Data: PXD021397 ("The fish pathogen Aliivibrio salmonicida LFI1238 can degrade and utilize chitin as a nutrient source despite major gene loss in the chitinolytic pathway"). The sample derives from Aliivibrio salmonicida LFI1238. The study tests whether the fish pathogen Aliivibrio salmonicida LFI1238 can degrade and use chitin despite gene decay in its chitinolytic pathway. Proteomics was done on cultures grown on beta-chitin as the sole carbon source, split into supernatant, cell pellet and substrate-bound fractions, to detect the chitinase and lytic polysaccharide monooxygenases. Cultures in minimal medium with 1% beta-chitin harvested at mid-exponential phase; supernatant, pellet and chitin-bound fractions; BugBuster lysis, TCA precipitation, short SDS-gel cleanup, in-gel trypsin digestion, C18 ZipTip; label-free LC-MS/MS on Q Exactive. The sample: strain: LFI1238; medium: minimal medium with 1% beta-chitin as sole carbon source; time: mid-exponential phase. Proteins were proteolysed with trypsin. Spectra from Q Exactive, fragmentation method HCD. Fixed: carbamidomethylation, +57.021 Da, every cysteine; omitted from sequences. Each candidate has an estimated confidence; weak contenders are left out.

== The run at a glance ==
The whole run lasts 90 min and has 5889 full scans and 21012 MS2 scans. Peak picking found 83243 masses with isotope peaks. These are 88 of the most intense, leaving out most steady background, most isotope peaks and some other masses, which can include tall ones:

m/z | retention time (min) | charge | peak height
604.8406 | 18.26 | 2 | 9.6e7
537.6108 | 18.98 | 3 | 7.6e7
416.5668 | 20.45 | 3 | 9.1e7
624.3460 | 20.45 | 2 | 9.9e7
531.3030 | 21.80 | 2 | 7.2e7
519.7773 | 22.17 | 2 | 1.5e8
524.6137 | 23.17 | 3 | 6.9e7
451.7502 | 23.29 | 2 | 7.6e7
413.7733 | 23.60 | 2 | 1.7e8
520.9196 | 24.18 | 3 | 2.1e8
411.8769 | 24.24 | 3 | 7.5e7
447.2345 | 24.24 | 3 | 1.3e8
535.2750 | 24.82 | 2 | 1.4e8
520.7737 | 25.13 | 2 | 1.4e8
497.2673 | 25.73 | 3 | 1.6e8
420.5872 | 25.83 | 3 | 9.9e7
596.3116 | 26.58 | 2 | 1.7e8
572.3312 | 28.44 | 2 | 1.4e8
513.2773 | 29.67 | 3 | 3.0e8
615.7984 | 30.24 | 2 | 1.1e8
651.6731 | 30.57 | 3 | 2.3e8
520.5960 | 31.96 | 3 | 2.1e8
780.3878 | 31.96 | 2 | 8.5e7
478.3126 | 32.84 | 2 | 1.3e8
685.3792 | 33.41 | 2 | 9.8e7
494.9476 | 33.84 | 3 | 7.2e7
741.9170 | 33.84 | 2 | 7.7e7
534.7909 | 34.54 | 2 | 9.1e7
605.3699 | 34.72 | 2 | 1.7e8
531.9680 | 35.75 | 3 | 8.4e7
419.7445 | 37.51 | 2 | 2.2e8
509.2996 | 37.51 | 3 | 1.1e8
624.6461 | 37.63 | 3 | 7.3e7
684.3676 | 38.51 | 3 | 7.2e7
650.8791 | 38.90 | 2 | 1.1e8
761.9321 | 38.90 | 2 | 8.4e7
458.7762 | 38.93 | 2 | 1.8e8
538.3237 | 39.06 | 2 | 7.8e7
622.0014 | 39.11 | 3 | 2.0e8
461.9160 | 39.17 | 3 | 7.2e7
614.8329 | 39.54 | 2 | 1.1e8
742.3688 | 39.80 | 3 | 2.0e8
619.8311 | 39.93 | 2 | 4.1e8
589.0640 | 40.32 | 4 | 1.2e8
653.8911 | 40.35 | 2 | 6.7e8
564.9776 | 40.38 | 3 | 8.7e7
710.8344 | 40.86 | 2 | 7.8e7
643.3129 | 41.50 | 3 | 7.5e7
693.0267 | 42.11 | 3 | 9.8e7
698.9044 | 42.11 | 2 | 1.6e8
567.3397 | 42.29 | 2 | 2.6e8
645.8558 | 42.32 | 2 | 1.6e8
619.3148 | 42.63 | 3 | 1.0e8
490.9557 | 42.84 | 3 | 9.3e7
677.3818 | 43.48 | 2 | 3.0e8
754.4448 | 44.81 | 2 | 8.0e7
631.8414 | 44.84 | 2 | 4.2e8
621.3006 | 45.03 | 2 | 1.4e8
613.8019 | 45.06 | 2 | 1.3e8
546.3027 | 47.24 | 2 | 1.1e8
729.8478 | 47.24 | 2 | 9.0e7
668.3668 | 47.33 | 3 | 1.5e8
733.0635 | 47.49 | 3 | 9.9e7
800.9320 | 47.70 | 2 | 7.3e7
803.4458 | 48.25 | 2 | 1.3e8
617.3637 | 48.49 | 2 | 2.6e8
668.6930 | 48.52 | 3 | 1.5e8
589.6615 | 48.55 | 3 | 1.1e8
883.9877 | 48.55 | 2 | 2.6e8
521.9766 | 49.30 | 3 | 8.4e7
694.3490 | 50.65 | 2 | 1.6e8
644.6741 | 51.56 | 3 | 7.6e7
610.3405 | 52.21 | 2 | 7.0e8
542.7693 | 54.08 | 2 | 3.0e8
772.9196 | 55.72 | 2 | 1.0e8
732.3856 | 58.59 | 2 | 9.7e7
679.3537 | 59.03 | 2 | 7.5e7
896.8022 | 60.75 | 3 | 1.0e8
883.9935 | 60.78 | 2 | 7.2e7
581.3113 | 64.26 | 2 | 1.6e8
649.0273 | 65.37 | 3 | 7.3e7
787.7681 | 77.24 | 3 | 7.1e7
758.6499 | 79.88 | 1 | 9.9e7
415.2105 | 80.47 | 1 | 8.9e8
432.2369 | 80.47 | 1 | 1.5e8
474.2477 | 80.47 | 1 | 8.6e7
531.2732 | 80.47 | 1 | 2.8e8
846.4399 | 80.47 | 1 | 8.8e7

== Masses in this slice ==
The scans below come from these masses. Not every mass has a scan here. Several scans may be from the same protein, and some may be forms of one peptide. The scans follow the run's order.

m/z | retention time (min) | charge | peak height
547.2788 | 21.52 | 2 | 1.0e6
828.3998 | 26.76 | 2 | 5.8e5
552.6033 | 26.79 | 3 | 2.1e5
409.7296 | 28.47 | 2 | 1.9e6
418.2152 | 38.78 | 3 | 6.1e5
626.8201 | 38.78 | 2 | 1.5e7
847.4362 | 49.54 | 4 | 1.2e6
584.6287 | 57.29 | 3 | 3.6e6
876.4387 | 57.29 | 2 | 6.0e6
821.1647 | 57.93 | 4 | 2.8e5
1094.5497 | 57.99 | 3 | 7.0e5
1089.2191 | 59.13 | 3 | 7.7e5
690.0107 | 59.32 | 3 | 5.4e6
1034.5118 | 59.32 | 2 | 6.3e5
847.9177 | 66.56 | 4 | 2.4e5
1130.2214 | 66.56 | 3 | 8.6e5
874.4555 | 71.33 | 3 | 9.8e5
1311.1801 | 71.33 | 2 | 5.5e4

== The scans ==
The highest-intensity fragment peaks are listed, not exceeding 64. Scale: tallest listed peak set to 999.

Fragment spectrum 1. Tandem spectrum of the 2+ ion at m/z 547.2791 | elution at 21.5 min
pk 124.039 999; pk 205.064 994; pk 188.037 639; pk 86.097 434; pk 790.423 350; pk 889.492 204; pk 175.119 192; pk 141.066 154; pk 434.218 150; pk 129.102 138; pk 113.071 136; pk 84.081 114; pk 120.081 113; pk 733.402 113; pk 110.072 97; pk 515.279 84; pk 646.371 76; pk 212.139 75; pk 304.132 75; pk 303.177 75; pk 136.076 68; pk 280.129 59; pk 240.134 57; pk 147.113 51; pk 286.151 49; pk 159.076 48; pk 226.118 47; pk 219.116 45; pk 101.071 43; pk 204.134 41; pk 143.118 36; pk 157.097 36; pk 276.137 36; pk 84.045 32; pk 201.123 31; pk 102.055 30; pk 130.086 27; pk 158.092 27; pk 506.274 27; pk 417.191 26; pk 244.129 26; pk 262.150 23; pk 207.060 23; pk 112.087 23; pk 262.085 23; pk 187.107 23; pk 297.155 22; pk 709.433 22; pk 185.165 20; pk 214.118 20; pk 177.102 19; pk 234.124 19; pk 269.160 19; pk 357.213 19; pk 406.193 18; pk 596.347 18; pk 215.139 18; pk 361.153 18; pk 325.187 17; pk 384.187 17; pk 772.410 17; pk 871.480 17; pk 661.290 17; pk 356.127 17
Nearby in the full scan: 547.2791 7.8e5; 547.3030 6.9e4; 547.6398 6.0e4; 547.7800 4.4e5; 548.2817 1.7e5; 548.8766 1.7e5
Assigned peaks: 175.119: y1 +R; 303.177: y2 +Q; 434.218: y3 +M; 646.371: y5 +VL; 733.402: y6 +S; 790.423: y7 +G; 889.492: y8 +V; 205.064: b2 +GM[Oxidation]; 304.132: b3 +V; 361.153: b4 +G; 158.092: y1-NH3; 286.151: y2-NH3; 417.191: y3-NH3; 772.410: y7-H2O; 871.480: y8-H2O; 141.066: b2-CH4SO; 240.134: b3-CH4SO; 297.155: b4-CH4SO; 384.187: b5-CH4SO; 276.137: a3; 515.279: prec-CH4SO++; 129.102: int(VG-CO); 157.097: int(VG); 187.107: int(SV); 226.118: int(VGS-H2O); 244.129: int(VGS); 357.213: int(GSVL); 84.045: Q-NH3 immonium; 86.097: L/I immonium; 101.071: Q immonium; 112.087: R-NH3 immonium
Best match: GM[Oxidation]VGSVLMQR
Probability correct: 0.99
Runners-up: -

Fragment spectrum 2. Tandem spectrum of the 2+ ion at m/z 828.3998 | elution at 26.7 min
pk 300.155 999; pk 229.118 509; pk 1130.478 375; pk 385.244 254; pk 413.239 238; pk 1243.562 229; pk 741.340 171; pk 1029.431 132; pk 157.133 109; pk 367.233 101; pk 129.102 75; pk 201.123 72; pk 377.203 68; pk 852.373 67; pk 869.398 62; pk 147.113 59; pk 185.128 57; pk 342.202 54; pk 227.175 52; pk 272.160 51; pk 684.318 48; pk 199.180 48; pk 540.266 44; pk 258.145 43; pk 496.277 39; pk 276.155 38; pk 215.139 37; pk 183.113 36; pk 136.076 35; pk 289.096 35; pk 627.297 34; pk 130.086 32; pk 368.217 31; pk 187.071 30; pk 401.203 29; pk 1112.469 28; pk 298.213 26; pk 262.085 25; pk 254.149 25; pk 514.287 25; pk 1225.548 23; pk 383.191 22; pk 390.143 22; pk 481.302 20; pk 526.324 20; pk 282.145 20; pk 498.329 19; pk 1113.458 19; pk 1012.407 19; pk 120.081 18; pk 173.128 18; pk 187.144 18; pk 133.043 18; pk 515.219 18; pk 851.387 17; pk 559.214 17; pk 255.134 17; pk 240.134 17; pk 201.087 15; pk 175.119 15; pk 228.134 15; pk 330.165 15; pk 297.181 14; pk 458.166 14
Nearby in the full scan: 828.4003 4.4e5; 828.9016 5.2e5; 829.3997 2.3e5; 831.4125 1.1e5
Assigned peaks: 147.113: y1 +K; 276.155: y2 +E; 377.203: y3 +T; 540.266: y4 +Y; 627.297: y5 +S; 684.318: y6 +G; 741.340: y7 +G; 869.398: y8 +Q; 1029.431: y9 +C; 515.219: y9++; 1130.478: y10 +T; 1243.562: y11 +I; 229.118: b2 +LD; 300.155: b3 +A; 413.239: b4 +I; 526.324: b5 +I; 129.102: y1-H2O; 130.086: y1-NH3; 258.145: y2-H2O; 851.387: y8-H2O; 852.373: y8-NH3; 1012.407: y9-NH3; 1112.469: y10-H2O; 1113.458: y10-NH3; 1225.548: y11-H2O; 282.145: b3-H2O; 201.123: a2; 272.160: a3; 385.244: a4; 498.329: a5; 157.133: int(AI-CO); 185.128: int(AI); 187.071: int(DA); 187.144: int(IT-CO); 199.180: int(II-CO); 215.139: int(IT); 227.175: int(II); 262.085: int(TC); 289.096: int(CQ); 298.213: int(AII); 390.143: int(TCQ); 133.043: C(cam) immonium; 136.076: Y immonium
Best match: LDAIITCQGGSYTEK
Probability correct: 0.99
Runners-up: -

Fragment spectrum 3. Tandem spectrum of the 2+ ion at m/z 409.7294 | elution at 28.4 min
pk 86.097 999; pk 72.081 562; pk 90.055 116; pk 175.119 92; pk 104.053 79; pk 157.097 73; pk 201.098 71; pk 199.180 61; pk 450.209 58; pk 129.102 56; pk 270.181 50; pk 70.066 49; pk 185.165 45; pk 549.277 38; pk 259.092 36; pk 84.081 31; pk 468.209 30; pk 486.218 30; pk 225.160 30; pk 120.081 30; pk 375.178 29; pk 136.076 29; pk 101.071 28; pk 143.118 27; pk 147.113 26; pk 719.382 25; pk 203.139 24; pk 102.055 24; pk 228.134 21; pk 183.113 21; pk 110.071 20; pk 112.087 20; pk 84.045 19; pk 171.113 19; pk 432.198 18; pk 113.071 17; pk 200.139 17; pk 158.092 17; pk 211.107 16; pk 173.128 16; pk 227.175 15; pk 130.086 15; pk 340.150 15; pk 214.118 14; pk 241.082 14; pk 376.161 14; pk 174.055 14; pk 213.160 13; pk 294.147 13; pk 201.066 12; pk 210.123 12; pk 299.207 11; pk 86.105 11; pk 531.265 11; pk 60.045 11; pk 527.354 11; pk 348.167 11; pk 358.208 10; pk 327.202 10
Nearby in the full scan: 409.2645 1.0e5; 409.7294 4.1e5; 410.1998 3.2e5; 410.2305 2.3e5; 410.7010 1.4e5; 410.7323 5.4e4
Assigned peaks: 175.119: y1 +R; 450.209: y3 +GW[Dioxidation]; 549.277: y4 +V; 719.382: y6 +GL; 157.097: b2 +VG; 270.181: b3 +L; 158.092: y1-NH3; 375.178: y2-H2O; 376.161: y2-NH3; 432.198: y3-H2O; 531.265: y4-H2O; 129.102: a2; 143.118: int(GL-CO); 171.113: int(GL); 185.165: int(LV-CO); 213.160: int(LV); 327.202: int(GLVG); 72.081: V immonium; 86.097: L/I immonium; 112.087: R-NH3 immonium
Best match: VGLVGW[Dioxidation]R
Probability correct: 0.65
Runners-up: -

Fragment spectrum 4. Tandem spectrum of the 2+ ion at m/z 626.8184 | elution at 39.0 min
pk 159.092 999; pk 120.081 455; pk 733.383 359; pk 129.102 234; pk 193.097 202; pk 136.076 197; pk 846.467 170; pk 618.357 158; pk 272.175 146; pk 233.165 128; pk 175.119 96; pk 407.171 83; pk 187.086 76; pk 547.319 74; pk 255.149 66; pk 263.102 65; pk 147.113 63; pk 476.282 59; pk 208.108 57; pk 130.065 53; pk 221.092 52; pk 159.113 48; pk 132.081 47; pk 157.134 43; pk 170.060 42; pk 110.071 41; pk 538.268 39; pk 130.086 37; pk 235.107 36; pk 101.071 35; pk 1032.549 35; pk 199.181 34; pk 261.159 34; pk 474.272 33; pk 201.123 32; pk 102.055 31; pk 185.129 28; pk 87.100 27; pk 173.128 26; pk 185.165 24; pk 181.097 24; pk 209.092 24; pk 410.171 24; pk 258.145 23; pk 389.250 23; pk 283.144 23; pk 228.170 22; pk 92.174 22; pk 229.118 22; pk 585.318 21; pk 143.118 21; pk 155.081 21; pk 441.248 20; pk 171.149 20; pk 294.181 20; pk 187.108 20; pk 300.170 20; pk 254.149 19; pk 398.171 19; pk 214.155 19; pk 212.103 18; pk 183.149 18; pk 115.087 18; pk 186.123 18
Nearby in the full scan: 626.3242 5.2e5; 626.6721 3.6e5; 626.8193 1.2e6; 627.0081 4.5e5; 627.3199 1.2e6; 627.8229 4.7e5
Assigned peaks: 175.119: y1 +R; 389.250: y3 +TL; 476.282: y4 +S; 547.319: y5 +A; 618.357: y6 +A; 733.383: y7 +D; 846.467: y8 +I; 1032.549: y9 +W; 221.092: b2 +GY; 407.171: b3 +W; 193.097: a2; 201.123: int(ID-CO); 229.118: int(ID); 272.175: int(WI-CO); 300.170: int(WI); 136.076: Y immonium; 159.092: W immonium
Best match: GYWIDAASTLR
Probability correct: 0.99
Runners-up: -

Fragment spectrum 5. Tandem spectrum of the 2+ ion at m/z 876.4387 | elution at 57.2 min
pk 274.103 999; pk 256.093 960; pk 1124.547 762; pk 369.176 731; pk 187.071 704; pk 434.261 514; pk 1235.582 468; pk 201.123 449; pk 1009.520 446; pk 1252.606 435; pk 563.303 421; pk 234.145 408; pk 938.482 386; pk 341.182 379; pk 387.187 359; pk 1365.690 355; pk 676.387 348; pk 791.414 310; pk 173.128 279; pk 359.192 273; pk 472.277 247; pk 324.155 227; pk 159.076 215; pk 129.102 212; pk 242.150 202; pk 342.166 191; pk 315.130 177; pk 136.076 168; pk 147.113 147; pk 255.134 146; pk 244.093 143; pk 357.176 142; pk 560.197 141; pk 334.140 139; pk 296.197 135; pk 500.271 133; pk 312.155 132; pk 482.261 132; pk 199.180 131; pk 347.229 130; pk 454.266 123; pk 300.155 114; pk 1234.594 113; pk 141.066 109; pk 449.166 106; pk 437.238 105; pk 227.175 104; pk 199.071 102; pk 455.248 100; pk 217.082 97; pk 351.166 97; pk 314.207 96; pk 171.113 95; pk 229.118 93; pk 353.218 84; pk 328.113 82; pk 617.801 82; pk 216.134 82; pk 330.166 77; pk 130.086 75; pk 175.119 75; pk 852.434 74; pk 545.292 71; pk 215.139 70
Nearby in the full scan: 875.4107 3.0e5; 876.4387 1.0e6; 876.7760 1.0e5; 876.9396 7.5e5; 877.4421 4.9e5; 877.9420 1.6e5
Assigned peaks: 147.113: y1 +K; 234.145: y2 +S; 347.229: y3 +L; 434.261: y4 +S; 563.303: y5 +E; 676.387: y6 +I; 791.414: y7 +D; 938.482: y8 +F; 1009.520: y9 +A; 1124.547: y10 +D; 1252.606: y11 +Q; 1365.690: y12 +L; 187.071: b2 +GE; 274.103: b3 +S; 387.187: b4 +L; 500.271: b5 +L; 129.102: y1-H2O; 130.086: y1-NH3; 216.134: y2-H2O; 545.292: y5-H2O; 1234.594: y11-H2O; 1235.582: y11-NH3; 617.801: y11-H2O++; 256.093: b3-H2O; 369.176: b4-H2O; 482.261: b5-H2O; 159.076: a2; 359.192: a4; 472.277: a5; 173.128: int(SL-CO); 199.071: int(ES-H2O); 199.180: int(LL-CO); 201.123: int(SL); 217.082: int(ES); 227.175: int(LL); 229.118: int(DI); 242.150: int(LQ); 244.093: int(QD); 296.197: int(SLL-H2O); 312.155: int(ESL-H2O); 314.207: int(SLL); 315.130: int(QDA); 330.166: int(ESL); 334.140: int(DAF); 357.176: int(LQD); 449.166: int(DAFD)
Best match: GESLLQDAFDIESLSK
Probability correct: 0.99
Runners-up: -

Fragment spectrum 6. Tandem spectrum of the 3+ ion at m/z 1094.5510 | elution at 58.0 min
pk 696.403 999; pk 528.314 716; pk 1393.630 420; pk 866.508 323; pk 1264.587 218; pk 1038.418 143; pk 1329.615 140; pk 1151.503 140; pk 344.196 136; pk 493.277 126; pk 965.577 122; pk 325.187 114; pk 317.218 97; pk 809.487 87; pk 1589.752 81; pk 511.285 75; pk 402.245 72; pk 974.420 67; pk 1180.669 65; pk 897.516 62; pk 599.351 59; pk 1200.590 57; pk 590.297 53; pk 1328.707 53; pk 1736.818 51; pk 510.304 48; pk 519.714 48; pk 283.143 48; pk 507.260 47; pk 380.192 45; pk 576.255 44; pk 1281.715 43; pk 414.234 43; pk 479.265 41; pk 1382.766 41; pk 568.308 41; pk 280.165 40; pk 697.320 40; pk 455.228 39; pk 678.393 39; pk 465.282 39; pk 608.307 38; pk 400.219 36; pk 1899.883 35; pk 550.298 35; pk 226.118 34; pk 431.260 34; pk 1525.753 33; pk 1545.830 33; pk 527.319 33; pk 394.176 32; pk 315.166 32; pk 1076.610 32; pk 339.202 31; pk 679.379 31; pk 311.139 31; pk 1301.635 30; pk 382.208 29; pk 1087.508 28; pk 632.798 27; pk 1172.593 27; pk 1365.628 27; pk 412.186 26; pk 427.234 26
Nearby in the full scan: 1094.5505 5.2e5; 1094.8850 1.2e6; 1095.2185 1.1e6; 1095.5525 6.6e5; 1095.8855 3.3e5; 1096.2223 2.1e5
Assigned peaks: 317.218: y3 +LGK; 431.260: y4 +N; 528.314: y5 +P; 599.351: y6 +A; 696.403: y7 +P; 809.487: y8 +I; 866.508: y9 +G; 965.577: y10 +V; 1180.669: y12 +SQ; 1281.715: y13 +T; 1382.766: y14 +T; 1545.830: y15 +Y; 1038.418: b8; 519.714: b8++; 1151.503: b9 +L; 576.255: b9++; 1264.587: b10 +I; 632.798: b10++; 1393.630: b11 +E; 697.320: b11++; 1589.752: b13 +PV; 1736.818: b14 +F; 1899.883: b15 +Y; 414.234: y4-NH3; 511.285: y5-NH3; 679.379: y7-NH3; 1076.610: y11-NH3; 974.420: b8-CH4SO; 1087.508: b9-CH4SO; 1200.590: b10-CH4SO; 1525.753: b13-CH4SO; 1365.628: a11; 283.143: int(FY-CO); 311.139: int(FY); 315.166: int(SQV); 325.187: int(PNL); 339.202: int(GIPA); 344.196: int(PVF); 380.192: int(PAPN); 382.208: int(PNLG); 394.176: int(FYT-H2O); 412.186: int(FYT); 493.277: int(PAPNL); 507.260: int(PVFY); 550.298: int(PAPNLG); 608.307: int(PVFYT)
Best match: M[Oxidation]VEERDFDLIEPVFYTTSQVGIPAPNLGK
Probability correct: 0.99
Runners-up: -

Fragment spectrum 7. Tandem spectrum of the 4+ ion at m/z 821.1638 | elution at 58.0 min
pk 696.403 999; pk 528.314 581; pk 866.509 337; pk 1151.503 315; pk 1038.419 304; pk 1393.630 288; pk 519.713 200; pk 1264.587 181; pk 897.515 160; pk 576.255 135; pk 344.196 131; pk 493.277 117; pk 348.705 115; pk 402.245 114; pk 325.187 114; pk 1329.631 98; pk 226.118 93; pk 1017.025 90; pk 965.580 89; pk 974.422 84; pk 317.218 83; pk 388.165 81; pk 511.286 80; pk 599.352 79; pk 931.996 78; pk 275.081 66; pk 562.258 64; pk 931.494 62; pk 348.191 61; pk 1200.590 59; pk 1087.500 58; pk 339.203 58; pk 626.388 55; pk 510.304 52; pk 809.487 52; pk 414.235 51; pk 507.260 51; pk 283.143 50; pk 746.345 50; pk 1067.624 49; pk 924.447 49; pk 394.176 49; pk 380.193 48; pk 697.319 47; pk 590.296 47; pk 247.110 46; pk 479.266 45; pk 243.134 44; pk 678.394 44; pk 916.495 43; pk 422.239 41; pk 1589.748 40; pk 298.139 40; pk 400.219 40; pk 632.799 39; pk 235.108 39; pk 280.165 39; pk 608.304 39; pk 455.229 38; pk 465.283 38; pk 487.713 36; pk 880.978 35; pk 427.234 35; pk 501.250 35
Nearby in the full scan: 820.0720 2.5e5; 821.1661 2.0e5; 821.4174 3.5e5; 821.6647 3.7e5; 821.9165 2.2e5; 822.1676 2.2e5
The same neutral mass as scan 6, at another charge and at about the same time. The peaks in common include scan 6's b13, y3, y5, y6, y7, y8, y9 and y10.
Assigned peaks: 317.218: y3 +LGK; 528.314: y5 +PN; 599.352: y6 +A; 696.403: y7 +P; 348.705: y7++; 809.487: y8 +I; 866.509: y9 +G; 965.580: y10 +V; 247.110: b2 +M[Oxidation]V; 1038.419: b8; 519.713: b8++; 1151.503: b9 +L; 576.255: b9++; 1264.587: b10 +I; 632.799: b10++; 1393.630: b11 +E; 697.319: b11++; 1589.748: b13 +PV; 414.235: y4-NH3; 511.286: y5-NH3; 974.422: b8-CH4SO; 1087.500: b9-CH4SO; 1200.590: b10-CH4SO; 1329.631: b11-CH4SO; 243.134: int(IE); 325.187: int(PNL); 339.203: int(GIPA); 344.196: int(PVF); 380.193: int(PAPN); 493.277: int(PAPNL); 507.260: int(PVFY); 608.304: int(PVFYT)
Best match: M[Oxidation]VEERDFDLIEPVFYTTSQVGIPAPNLGK
Probability correct: 0.90
Runners-up: -
Another precursor seems to contribute: IVTGVGVPQITAISDAAEVANAHGIPVIADGGIR, charge 4, m/z 821.20; its peaks: 402.245: y4; 626.388: b7; 897.515: y9; 1067.624: y11

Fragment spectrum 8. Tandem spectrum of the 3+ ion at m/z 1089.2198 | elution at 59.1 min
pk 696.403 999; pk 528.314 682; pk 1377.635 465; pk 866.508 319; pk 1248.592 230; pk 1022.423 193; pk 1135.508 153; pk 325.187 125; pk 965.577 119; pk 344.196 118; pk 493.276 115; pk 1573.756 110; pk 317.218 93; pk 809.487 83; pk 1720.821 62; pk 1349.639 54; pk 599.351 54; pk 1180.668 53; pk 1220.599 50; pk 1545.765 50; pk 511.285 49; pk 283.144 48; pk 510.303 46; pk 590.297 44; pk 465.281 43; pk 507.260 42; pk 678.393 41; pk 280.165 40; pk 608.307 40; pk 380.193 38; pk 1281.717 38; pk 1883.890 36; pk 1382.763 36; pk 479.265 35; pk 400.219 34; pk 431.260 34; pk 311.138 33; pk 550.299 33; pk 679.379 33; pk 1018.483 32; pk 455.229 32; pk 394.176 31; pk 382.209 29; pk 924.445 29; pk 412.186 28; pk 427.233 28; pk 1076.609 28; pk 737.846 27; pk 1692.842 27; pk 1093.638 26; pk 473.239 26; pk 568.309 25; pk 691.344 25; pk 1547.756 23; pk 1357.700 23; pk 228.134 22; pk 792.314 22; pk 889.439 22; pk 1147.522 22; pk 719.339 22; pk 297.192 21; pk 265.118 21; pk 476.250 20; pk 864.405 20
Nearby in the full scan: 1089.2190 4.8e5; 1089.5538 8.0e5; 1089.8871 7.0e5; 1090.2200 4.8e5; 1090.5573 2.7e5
Against scan 7, the neutral mass is about 15.99 Da lighter. The peaks in common include that scan's y3, y5, y6, y7, y8, y9 and y10. Shifted by that mass: that scan's b8 to 1022.423, b9 to 1135.508, b10 to 1248.592, b11 to 1377.635, b13 to 1573.756.
Assigned peaks: 317.218: y3 +LGK; 431.260: y4 +N; 528.314: y5 +P; 599.351: y6 +A; 696.403: y7 +P; 809.487: y8 +I; 866.508: y9 +G; 965.577: y10 +V; 1093.638: y11 +Q; 1180.668: y12 +S; 1281.717: y13 +T; 1382.763: y14 +T; 1022.423: b8; 1135.508: b9 +L; 1248.592: b10 +I; 1377.635: b11 +E; 737.846: b12++ +P; 1573.756: b13 +V; 1720.821: b14 +F; 1883.890: b15 +Y; 511.285: y5-NH3; 679.379: y7-NH3; 1076.609: y11-NH3; 1220.599: a10; 1349.639: a11; 1545.765: a13; 228.134: int(QV); 265.118: int(YT); 283.144: int(FY-CO); 311.138: int(FY); 325.187: int(PNL); 344.196: int(PVF); 380.193: int(PAPN); 382.209: int(PNLG); 394.176: int(FYT-H2O); 412.186: int(FYT); 473.239: int(EPVF); 493.276: int(PAPNL); 507.260: int(PVFY); 550.299: int(PAPNLG); 608.307: int(PVFYT)
Best match: MVEERDFDLIEPVFYTTSQVGIPAPNLGK
Probability correct: 0.99
Runners-up: -

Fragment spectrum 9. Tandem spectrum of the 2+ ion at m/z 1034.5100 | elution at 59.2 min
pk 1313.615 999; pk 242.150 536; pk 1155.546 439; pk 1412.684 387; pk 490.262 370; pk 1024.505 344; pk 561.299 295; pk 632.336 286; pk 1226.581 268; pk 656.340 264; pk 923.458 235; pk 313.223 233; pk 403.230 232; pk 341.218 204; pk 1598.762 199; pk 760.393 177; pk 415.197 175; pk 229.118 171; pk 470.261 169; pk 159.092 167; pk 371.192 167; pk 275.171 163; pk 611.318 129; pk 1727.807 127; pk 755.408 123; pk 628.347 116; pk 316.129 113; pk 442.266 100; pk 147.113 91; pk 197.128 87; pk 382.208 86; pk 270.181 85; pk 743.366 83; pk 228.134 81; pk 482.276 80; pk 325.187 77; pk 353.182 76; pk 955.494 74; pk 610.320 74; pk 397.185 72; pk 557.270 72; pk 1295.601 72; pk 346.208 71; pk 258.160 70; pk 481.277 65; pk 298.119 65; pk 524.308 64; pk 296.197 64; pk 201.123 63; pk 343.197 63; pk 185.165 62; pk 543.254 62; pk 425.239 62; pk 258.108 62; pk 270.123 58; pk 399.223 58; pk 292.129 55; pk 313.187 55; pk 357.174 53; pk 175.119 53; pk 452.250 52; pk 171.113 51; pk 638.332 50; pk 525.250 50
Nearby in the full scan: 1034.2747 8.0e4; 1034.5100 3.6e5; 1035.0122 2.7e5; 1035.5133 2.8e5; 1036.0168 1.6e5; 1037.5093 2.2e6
Assigned peaks: 147.113: y1 +K; 275.171: y3 +GA; 346.208: y4 +A; 403.230: y5 +G; 490.262: y6 +S; 561.299: y7 +A; 632.336: y8 +A; 760.393: y9 +Q; 923.458: y10 +Y; 1024.505: y11 +T; 1155.546: y12 +M; 1226.581: y13 +A; 1313.615: y14 +S; 1412.684: y15 +V; 1598.762: y16 +W; 1727.807: y17 +E; 242.150: b3 +AGL; 341.218: b4 +V; 470.261: b5 +E; 656.340: b6 +W; 755.408: b7 +V; 201.123: y2-NH3; 743.366: y9-NH3; 1295.601: y14-H2O; 452.250: b5-H2O; 638.332: b6-H2O; 313.223: a4; 442.266: a5; 628.347: a6; 171.113: int(GL); 229.118: int(VE); 270.181: int(GLV); 292.129: int(YQ); 298.119: int(EW-H2O); 316.129: int(EW); 397.185: int(VEW-H2O); 399.223: int(GLVE); 415.197: int(VEW); 159.092: W immonium
Best match: AGLVEWVSAMTYQAASGAGAK
Probability correct: 0.99
Runners-up: -

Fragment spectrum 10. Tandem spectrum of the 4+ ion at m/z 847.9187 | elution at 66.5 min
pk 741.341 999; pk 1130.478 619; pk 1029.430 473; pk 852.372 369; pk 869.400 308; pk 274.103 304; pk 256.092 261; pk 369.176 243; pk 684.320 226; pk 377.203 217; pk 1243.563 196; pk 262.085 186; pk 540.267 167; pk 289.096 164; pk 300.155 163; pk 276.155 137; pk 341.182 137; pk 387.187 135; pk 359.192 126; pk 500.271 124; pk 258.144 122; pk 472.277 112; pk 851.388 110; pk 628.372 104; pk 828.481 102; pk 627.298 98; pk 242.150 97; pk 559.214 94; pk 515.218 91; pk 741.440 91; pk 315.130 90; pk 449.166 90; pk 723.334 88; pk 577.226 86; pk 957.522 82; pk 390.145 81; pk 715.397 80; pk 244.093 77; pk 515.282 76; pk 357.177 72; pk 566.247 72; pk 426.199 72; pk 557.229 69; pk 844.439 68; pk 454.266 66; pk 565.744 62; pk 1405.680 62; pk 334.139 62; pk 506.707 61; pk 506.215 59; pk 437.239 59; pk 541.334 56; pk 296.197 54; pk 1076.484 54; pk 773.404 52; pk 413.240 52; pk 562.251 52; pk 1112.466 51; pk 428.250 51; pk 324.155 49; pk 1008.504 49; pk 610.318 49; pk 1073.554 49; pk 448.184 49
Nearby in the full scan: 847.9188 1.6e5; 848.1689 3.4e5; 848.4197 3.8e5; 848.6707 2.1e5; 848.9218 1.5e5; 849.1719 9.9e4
Against scan 5, this peptide measures about 1636.78 Da heavier. The peaks in common include that scan's b3, b4 and b5.
Assigned peaks: 276.155: y2 +EK; 377.203: y3 +T; 540.267: y4 +Y; 627.298: y5 +S; 684.320: y6 +G; 741.341: y7 +G; 869.400: y8 +Q; 1029.430: y9 +C; 515.218: y9++; 1130.478: y10 +T; 565.744: y10++; 1243.563: y11 +I; 274.103: b3 +GES; 387.187: b4 +L; 500.271: b5 +L; 1076.484: b10; 1073.554: b20++; 258.144: y2-H2O; 359.192: y3-H2O; 723.334: y7-H2O; 851.388: y8-H2O; 852.372: y8-NH3; 426.199: y8-H2O++; 506.215: y9-H2O++; 506.707: y9-NH3++; 1112.466: y10-H2O; 557.229: y10-NH3++; 256.092: b3-H2O; 369.176: b4-H2O; 610.318: b6-H2O; 472.277: a5; 242.150: int(LQ); 244.093: int(QD); 262.085: int(TC); 289.096: int(CQ); 300.155: int(LDA); 315.130: int(QDA); 334.139: int(DAF); 357.177: int(LQD); 390.145: int(TCQ); 413.240: int(LDAI); 428.250: int(KLDA); 449.166: int(DAFD); 566.247: y10++ isotope
Best match: GESLLQDAFDIESLSKLDAIITCQGGSYTEK
Probability correct: 0.90
Runners-up: -

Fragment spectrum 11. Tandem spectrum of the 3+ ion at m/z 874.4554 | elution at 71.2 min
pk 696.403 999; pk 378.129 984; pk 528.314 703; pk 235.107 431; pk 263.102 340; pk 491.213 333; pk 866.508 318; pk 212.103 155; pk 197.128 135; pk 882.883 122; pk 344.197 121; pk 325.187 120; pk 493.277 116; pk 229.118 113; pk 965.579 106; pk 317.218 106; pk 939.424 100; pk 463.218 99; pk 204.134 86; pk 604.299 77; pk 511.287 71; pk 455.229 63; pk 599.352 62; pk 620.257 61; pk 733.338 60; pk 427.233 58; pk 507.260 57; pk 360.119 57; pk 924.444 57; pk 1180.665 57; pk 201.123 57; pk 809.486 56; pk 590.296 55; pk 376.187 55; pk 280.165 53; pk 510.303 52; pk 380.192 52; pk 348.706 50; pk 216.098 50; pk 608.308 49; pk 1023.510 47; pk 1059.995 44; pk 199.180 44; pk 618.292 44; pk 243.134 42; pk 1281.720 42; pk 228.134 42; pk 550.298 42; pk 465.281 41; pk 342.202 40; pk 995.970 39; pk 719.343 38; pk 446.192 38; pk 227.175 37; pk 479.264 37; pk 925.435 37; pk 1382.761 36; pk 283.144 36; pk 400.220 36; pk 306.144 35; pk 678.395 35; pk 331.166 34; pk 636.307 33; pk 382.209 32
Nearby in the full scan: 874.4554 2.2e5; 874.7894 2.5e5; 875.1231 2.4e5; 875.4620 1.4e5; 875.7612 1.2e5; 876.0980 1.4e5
Relative to scan 8, this peptide measures about 644.29 Da lighter. Shared peaks include scan 8's y6, y7, y8, y9, y10, y12, y13 and y14. Shifted by that mass: scan 8's b8 to 378.129 (b3 here), b9 to 491.213 (b4 here), b10 to 604.299 (b5 here), b11 to 733.338 (b6 here).
Assigned peaks: 204.134: y2 +GK; 317.218: y3 +L; 528.314: y5 +PN; 599.352: y6 +A; 696.403: y7 +P; 348.706: y7++; 809.486: y8 +I; 866.508: y9 +G; 965.579: y10 +V; 1180.665: y12 +SQ; 1281.720: y13 +T; 1382.761: y14 +T; 263.102: b2 +DF; 378.129: b3 +D; 491.213: b4 +L; 604.299: b5 +I; 733.338: b6 +E; 511.287: y5-NH3; 360.119: b3-H2O; 235.107: a2; 463.218: a4; 197.128: int(PV); 199.180: int(LI-CO); 201.123: int(DL-CO); 212.103: int(PN); 216.098: int(SQ); 227.175: int(LI); 228.134: int(QV); 229.118: int(DL); 243.134: int(IE); 325.187: int(PNL); 342.202: int(DLI); 344.197: int(PVF); 376.187: int(FDL); 380.192: int(PAPN); 382.209: int(PNLG); 493.277: int(PAPNL); 507.260: int(PVFY); 550.298: int(PAPNLG); 608.308: int(PVFYT)
Best match: DFDLIEPVFYTTSQVGIPAPNLGK
Probability correct: 0.99
Runners-up: -

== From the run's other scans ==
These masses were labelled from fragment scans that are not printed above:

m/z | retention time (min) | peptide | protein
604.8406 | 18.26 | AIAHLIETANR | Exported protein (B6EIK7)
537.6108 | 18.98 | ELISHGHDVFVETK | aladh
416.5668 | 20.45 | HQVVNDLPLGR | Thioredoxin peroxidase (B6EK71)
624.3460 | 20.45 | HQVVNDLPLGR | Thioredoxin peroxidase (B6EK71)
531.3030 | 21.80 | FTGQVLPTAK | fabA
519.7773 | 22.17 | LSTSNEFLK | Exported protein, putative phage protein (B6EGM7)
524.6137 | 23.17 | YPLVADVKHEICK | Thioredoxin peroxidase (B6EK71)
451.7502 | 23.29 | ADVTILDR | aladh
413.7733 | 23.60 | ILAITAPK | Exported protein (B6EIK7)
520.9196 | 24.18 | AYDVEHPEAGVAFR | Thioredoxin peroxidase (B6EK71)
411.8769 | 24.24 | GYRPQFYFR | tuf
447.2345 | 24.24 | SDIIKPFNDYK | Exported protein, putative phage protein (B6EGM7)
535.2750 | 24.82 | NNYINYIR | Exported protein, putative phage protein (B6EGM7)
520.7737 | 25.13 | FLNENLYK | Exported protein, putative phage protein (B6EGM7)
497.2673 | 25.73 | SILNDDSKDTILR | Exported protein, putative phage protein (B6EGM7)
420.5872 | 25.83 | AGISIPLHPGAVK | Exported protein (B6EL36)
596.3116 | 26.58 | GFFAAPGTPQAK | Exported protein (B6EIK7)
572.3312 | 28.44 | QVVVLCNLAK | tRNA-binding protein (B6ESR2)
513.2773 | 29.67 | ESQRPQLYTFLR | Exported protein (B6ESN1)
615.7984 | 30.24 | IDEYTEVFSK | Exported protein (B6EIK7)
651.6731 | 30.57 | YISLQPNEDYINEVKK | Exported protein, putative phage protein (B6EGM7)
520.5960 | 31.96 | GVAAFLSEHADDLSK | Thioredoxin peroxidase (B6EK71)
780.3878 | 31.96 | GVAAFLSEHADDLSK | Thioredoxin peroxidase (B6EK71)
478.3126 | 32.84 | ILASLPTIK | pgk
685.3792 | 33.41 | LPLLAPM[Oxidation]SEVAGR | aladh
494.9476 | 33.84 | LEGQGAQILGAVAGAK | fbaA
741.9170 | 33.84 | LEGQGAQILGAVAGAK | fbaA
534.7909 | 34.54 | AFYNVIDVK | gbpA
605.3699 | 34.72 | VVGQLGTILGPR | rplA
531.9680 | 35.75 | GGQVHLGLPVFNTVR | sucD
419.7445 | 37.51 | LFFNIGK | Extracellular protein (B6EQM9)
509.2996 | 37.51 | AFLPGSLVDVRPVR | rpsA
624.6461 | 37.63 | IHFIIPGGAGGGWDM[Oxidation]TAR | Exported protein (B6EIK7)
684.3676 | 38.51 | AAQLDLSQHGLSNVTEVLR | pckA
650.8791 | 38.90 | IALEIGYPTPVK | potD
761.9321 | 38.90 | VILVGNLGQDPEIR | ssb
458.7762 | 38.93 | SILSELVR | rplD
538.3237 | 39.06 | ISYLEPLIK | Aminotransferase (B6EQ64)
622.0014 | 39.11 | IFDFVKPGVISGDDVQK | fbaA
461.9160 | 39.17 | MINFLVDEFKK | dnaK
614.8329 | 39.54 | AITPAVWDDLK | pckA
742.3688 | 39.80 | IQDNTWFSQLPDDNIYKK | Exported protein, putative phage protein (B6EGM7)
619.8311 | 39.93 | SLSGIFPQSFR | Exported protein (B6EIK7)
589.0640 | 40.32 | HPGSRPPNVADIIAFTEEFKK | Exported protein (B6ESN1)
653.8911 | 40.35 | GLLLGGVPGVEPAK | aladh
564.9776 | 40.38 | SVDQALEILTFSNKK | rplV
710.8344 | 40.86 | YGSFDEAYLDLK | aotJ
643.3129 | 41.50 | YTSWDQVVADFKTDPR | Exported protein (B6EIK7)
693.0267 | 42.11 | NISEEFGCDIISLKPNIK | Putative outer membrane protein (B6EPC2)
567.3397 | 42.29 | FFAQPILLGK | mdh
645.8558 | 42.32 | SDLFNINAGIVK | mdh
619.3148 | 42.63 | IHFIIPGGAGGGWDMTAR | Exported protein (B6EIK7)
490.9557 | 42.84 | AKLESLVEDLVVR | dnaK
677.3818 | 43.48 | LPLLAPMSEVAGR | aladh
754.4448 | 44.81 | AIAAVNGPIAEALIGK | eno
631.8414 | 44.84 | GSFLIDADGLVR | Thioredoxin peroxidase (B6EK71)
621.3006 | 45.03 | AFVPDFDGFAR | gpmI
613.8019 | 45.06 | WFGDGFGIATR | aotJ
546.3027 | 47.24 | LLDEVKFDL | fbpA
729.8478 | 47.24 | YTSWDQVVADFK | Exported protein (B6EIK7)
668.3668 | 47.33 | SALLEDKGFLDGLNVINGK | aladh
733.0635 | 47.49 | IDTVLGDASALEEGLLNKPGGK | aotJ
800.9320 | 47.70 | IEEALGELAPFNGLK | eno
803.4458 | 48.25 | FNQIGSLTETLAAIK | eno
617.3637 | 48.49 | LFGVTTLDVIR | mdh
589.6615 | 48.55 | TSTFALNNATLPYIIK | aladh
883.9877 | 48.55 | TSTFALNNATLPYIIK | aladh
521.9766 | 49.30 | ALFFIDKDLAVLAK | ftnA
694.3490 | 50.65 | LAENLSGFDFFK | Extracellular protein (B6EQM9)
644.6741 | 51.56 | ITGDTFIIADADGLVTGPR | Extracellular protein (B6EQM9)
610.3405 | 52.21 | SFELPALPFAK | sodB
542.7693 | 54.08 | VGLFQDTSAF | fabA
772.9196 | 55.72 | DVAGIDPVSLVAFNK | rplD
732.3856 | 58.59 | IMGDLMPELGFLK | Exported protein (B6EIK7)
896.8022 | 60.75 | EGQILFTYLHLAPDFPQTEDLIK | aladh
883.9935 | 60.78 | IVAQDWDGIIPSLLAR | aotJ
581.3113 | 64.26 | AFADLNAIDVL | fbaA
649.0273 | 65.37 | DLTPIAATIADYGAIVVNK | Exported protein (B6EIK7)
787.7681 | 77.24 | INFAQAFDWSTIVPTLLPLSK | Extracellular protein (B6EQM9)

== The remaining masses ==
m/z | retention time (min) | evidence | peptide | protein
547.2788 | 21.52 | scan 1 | GM[Oxidation]VGSVLMQR | asd
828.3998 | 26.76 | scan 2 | LDAIITCQGGSYTEK | asd
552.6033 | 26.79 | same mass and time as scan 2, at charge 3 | LDAIITCQGGSYTEK | asd
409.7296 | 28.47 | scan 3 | VGLVGW[Dioxidation]R (uncertain) | asd, if the peptide is right
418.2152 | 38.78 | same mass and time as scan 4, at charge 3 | GYWIDAASTLR | asd
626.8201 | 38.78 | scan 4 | GYWIDAASTLR | asd
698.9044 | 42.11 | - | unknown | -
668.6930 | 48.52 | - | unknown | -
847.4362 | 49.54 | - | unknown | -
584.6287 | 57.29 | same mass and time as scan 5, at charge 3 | GESLLQDAFDIESLSK | asd
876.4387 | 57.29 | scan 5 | GESLLQDAFDIESLSK | asd
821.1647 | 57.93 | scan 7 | M[Oxidation]VEERDFDLIEPVFYTTSQVGIPAPNLGK | asd
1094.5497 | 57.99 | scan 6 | M[Oxidation]VEERDFDLIEPVFYTTSQVGIPAPNLGK | asd
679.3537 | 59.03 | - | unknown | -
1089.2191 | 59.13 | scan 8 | MVEERDFDLIEPVFYTTSQVGIPAPNLGK | asd
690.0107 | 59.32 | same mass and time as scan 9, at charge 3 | AGLVEWVSAMTYQAASGAGAK | asd
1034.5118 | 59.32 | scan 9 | AGLVEWVSAMTYQAASGAGAK | asd
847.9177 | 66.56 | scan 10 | GESLLQDAFDIESLSKLDAIITCQGGSYTEK | asd
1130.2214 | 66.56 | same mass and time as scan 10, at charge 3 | GESLLQDAFDIESLSKLDAIITCQGGSYTEK | asd
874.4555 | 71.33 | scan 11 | DFDLIEPVFYTTSQVGIPAPNLGK | asd
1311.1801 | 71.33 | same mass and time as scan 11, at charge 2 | DFDLIEPVFYTTSQVGIPAPNLGK | asd
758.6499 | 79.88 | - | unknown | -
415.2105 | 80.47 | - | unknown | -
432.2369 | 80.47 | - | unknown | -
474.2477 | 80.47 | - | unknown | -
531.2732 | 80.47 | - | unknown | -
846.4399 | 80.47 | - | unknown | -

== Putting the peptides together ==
- Scans 1, 2, 4, 5, 6, 7, 8, 9, 10 and 11: 8 peptides of Aspartate-semialdehyde dehydrogenase (asd, B6EIH6). These scans cover residues 10-79, 91-101 and 149-169 of its 371 residues. Scan 3 may belong here too.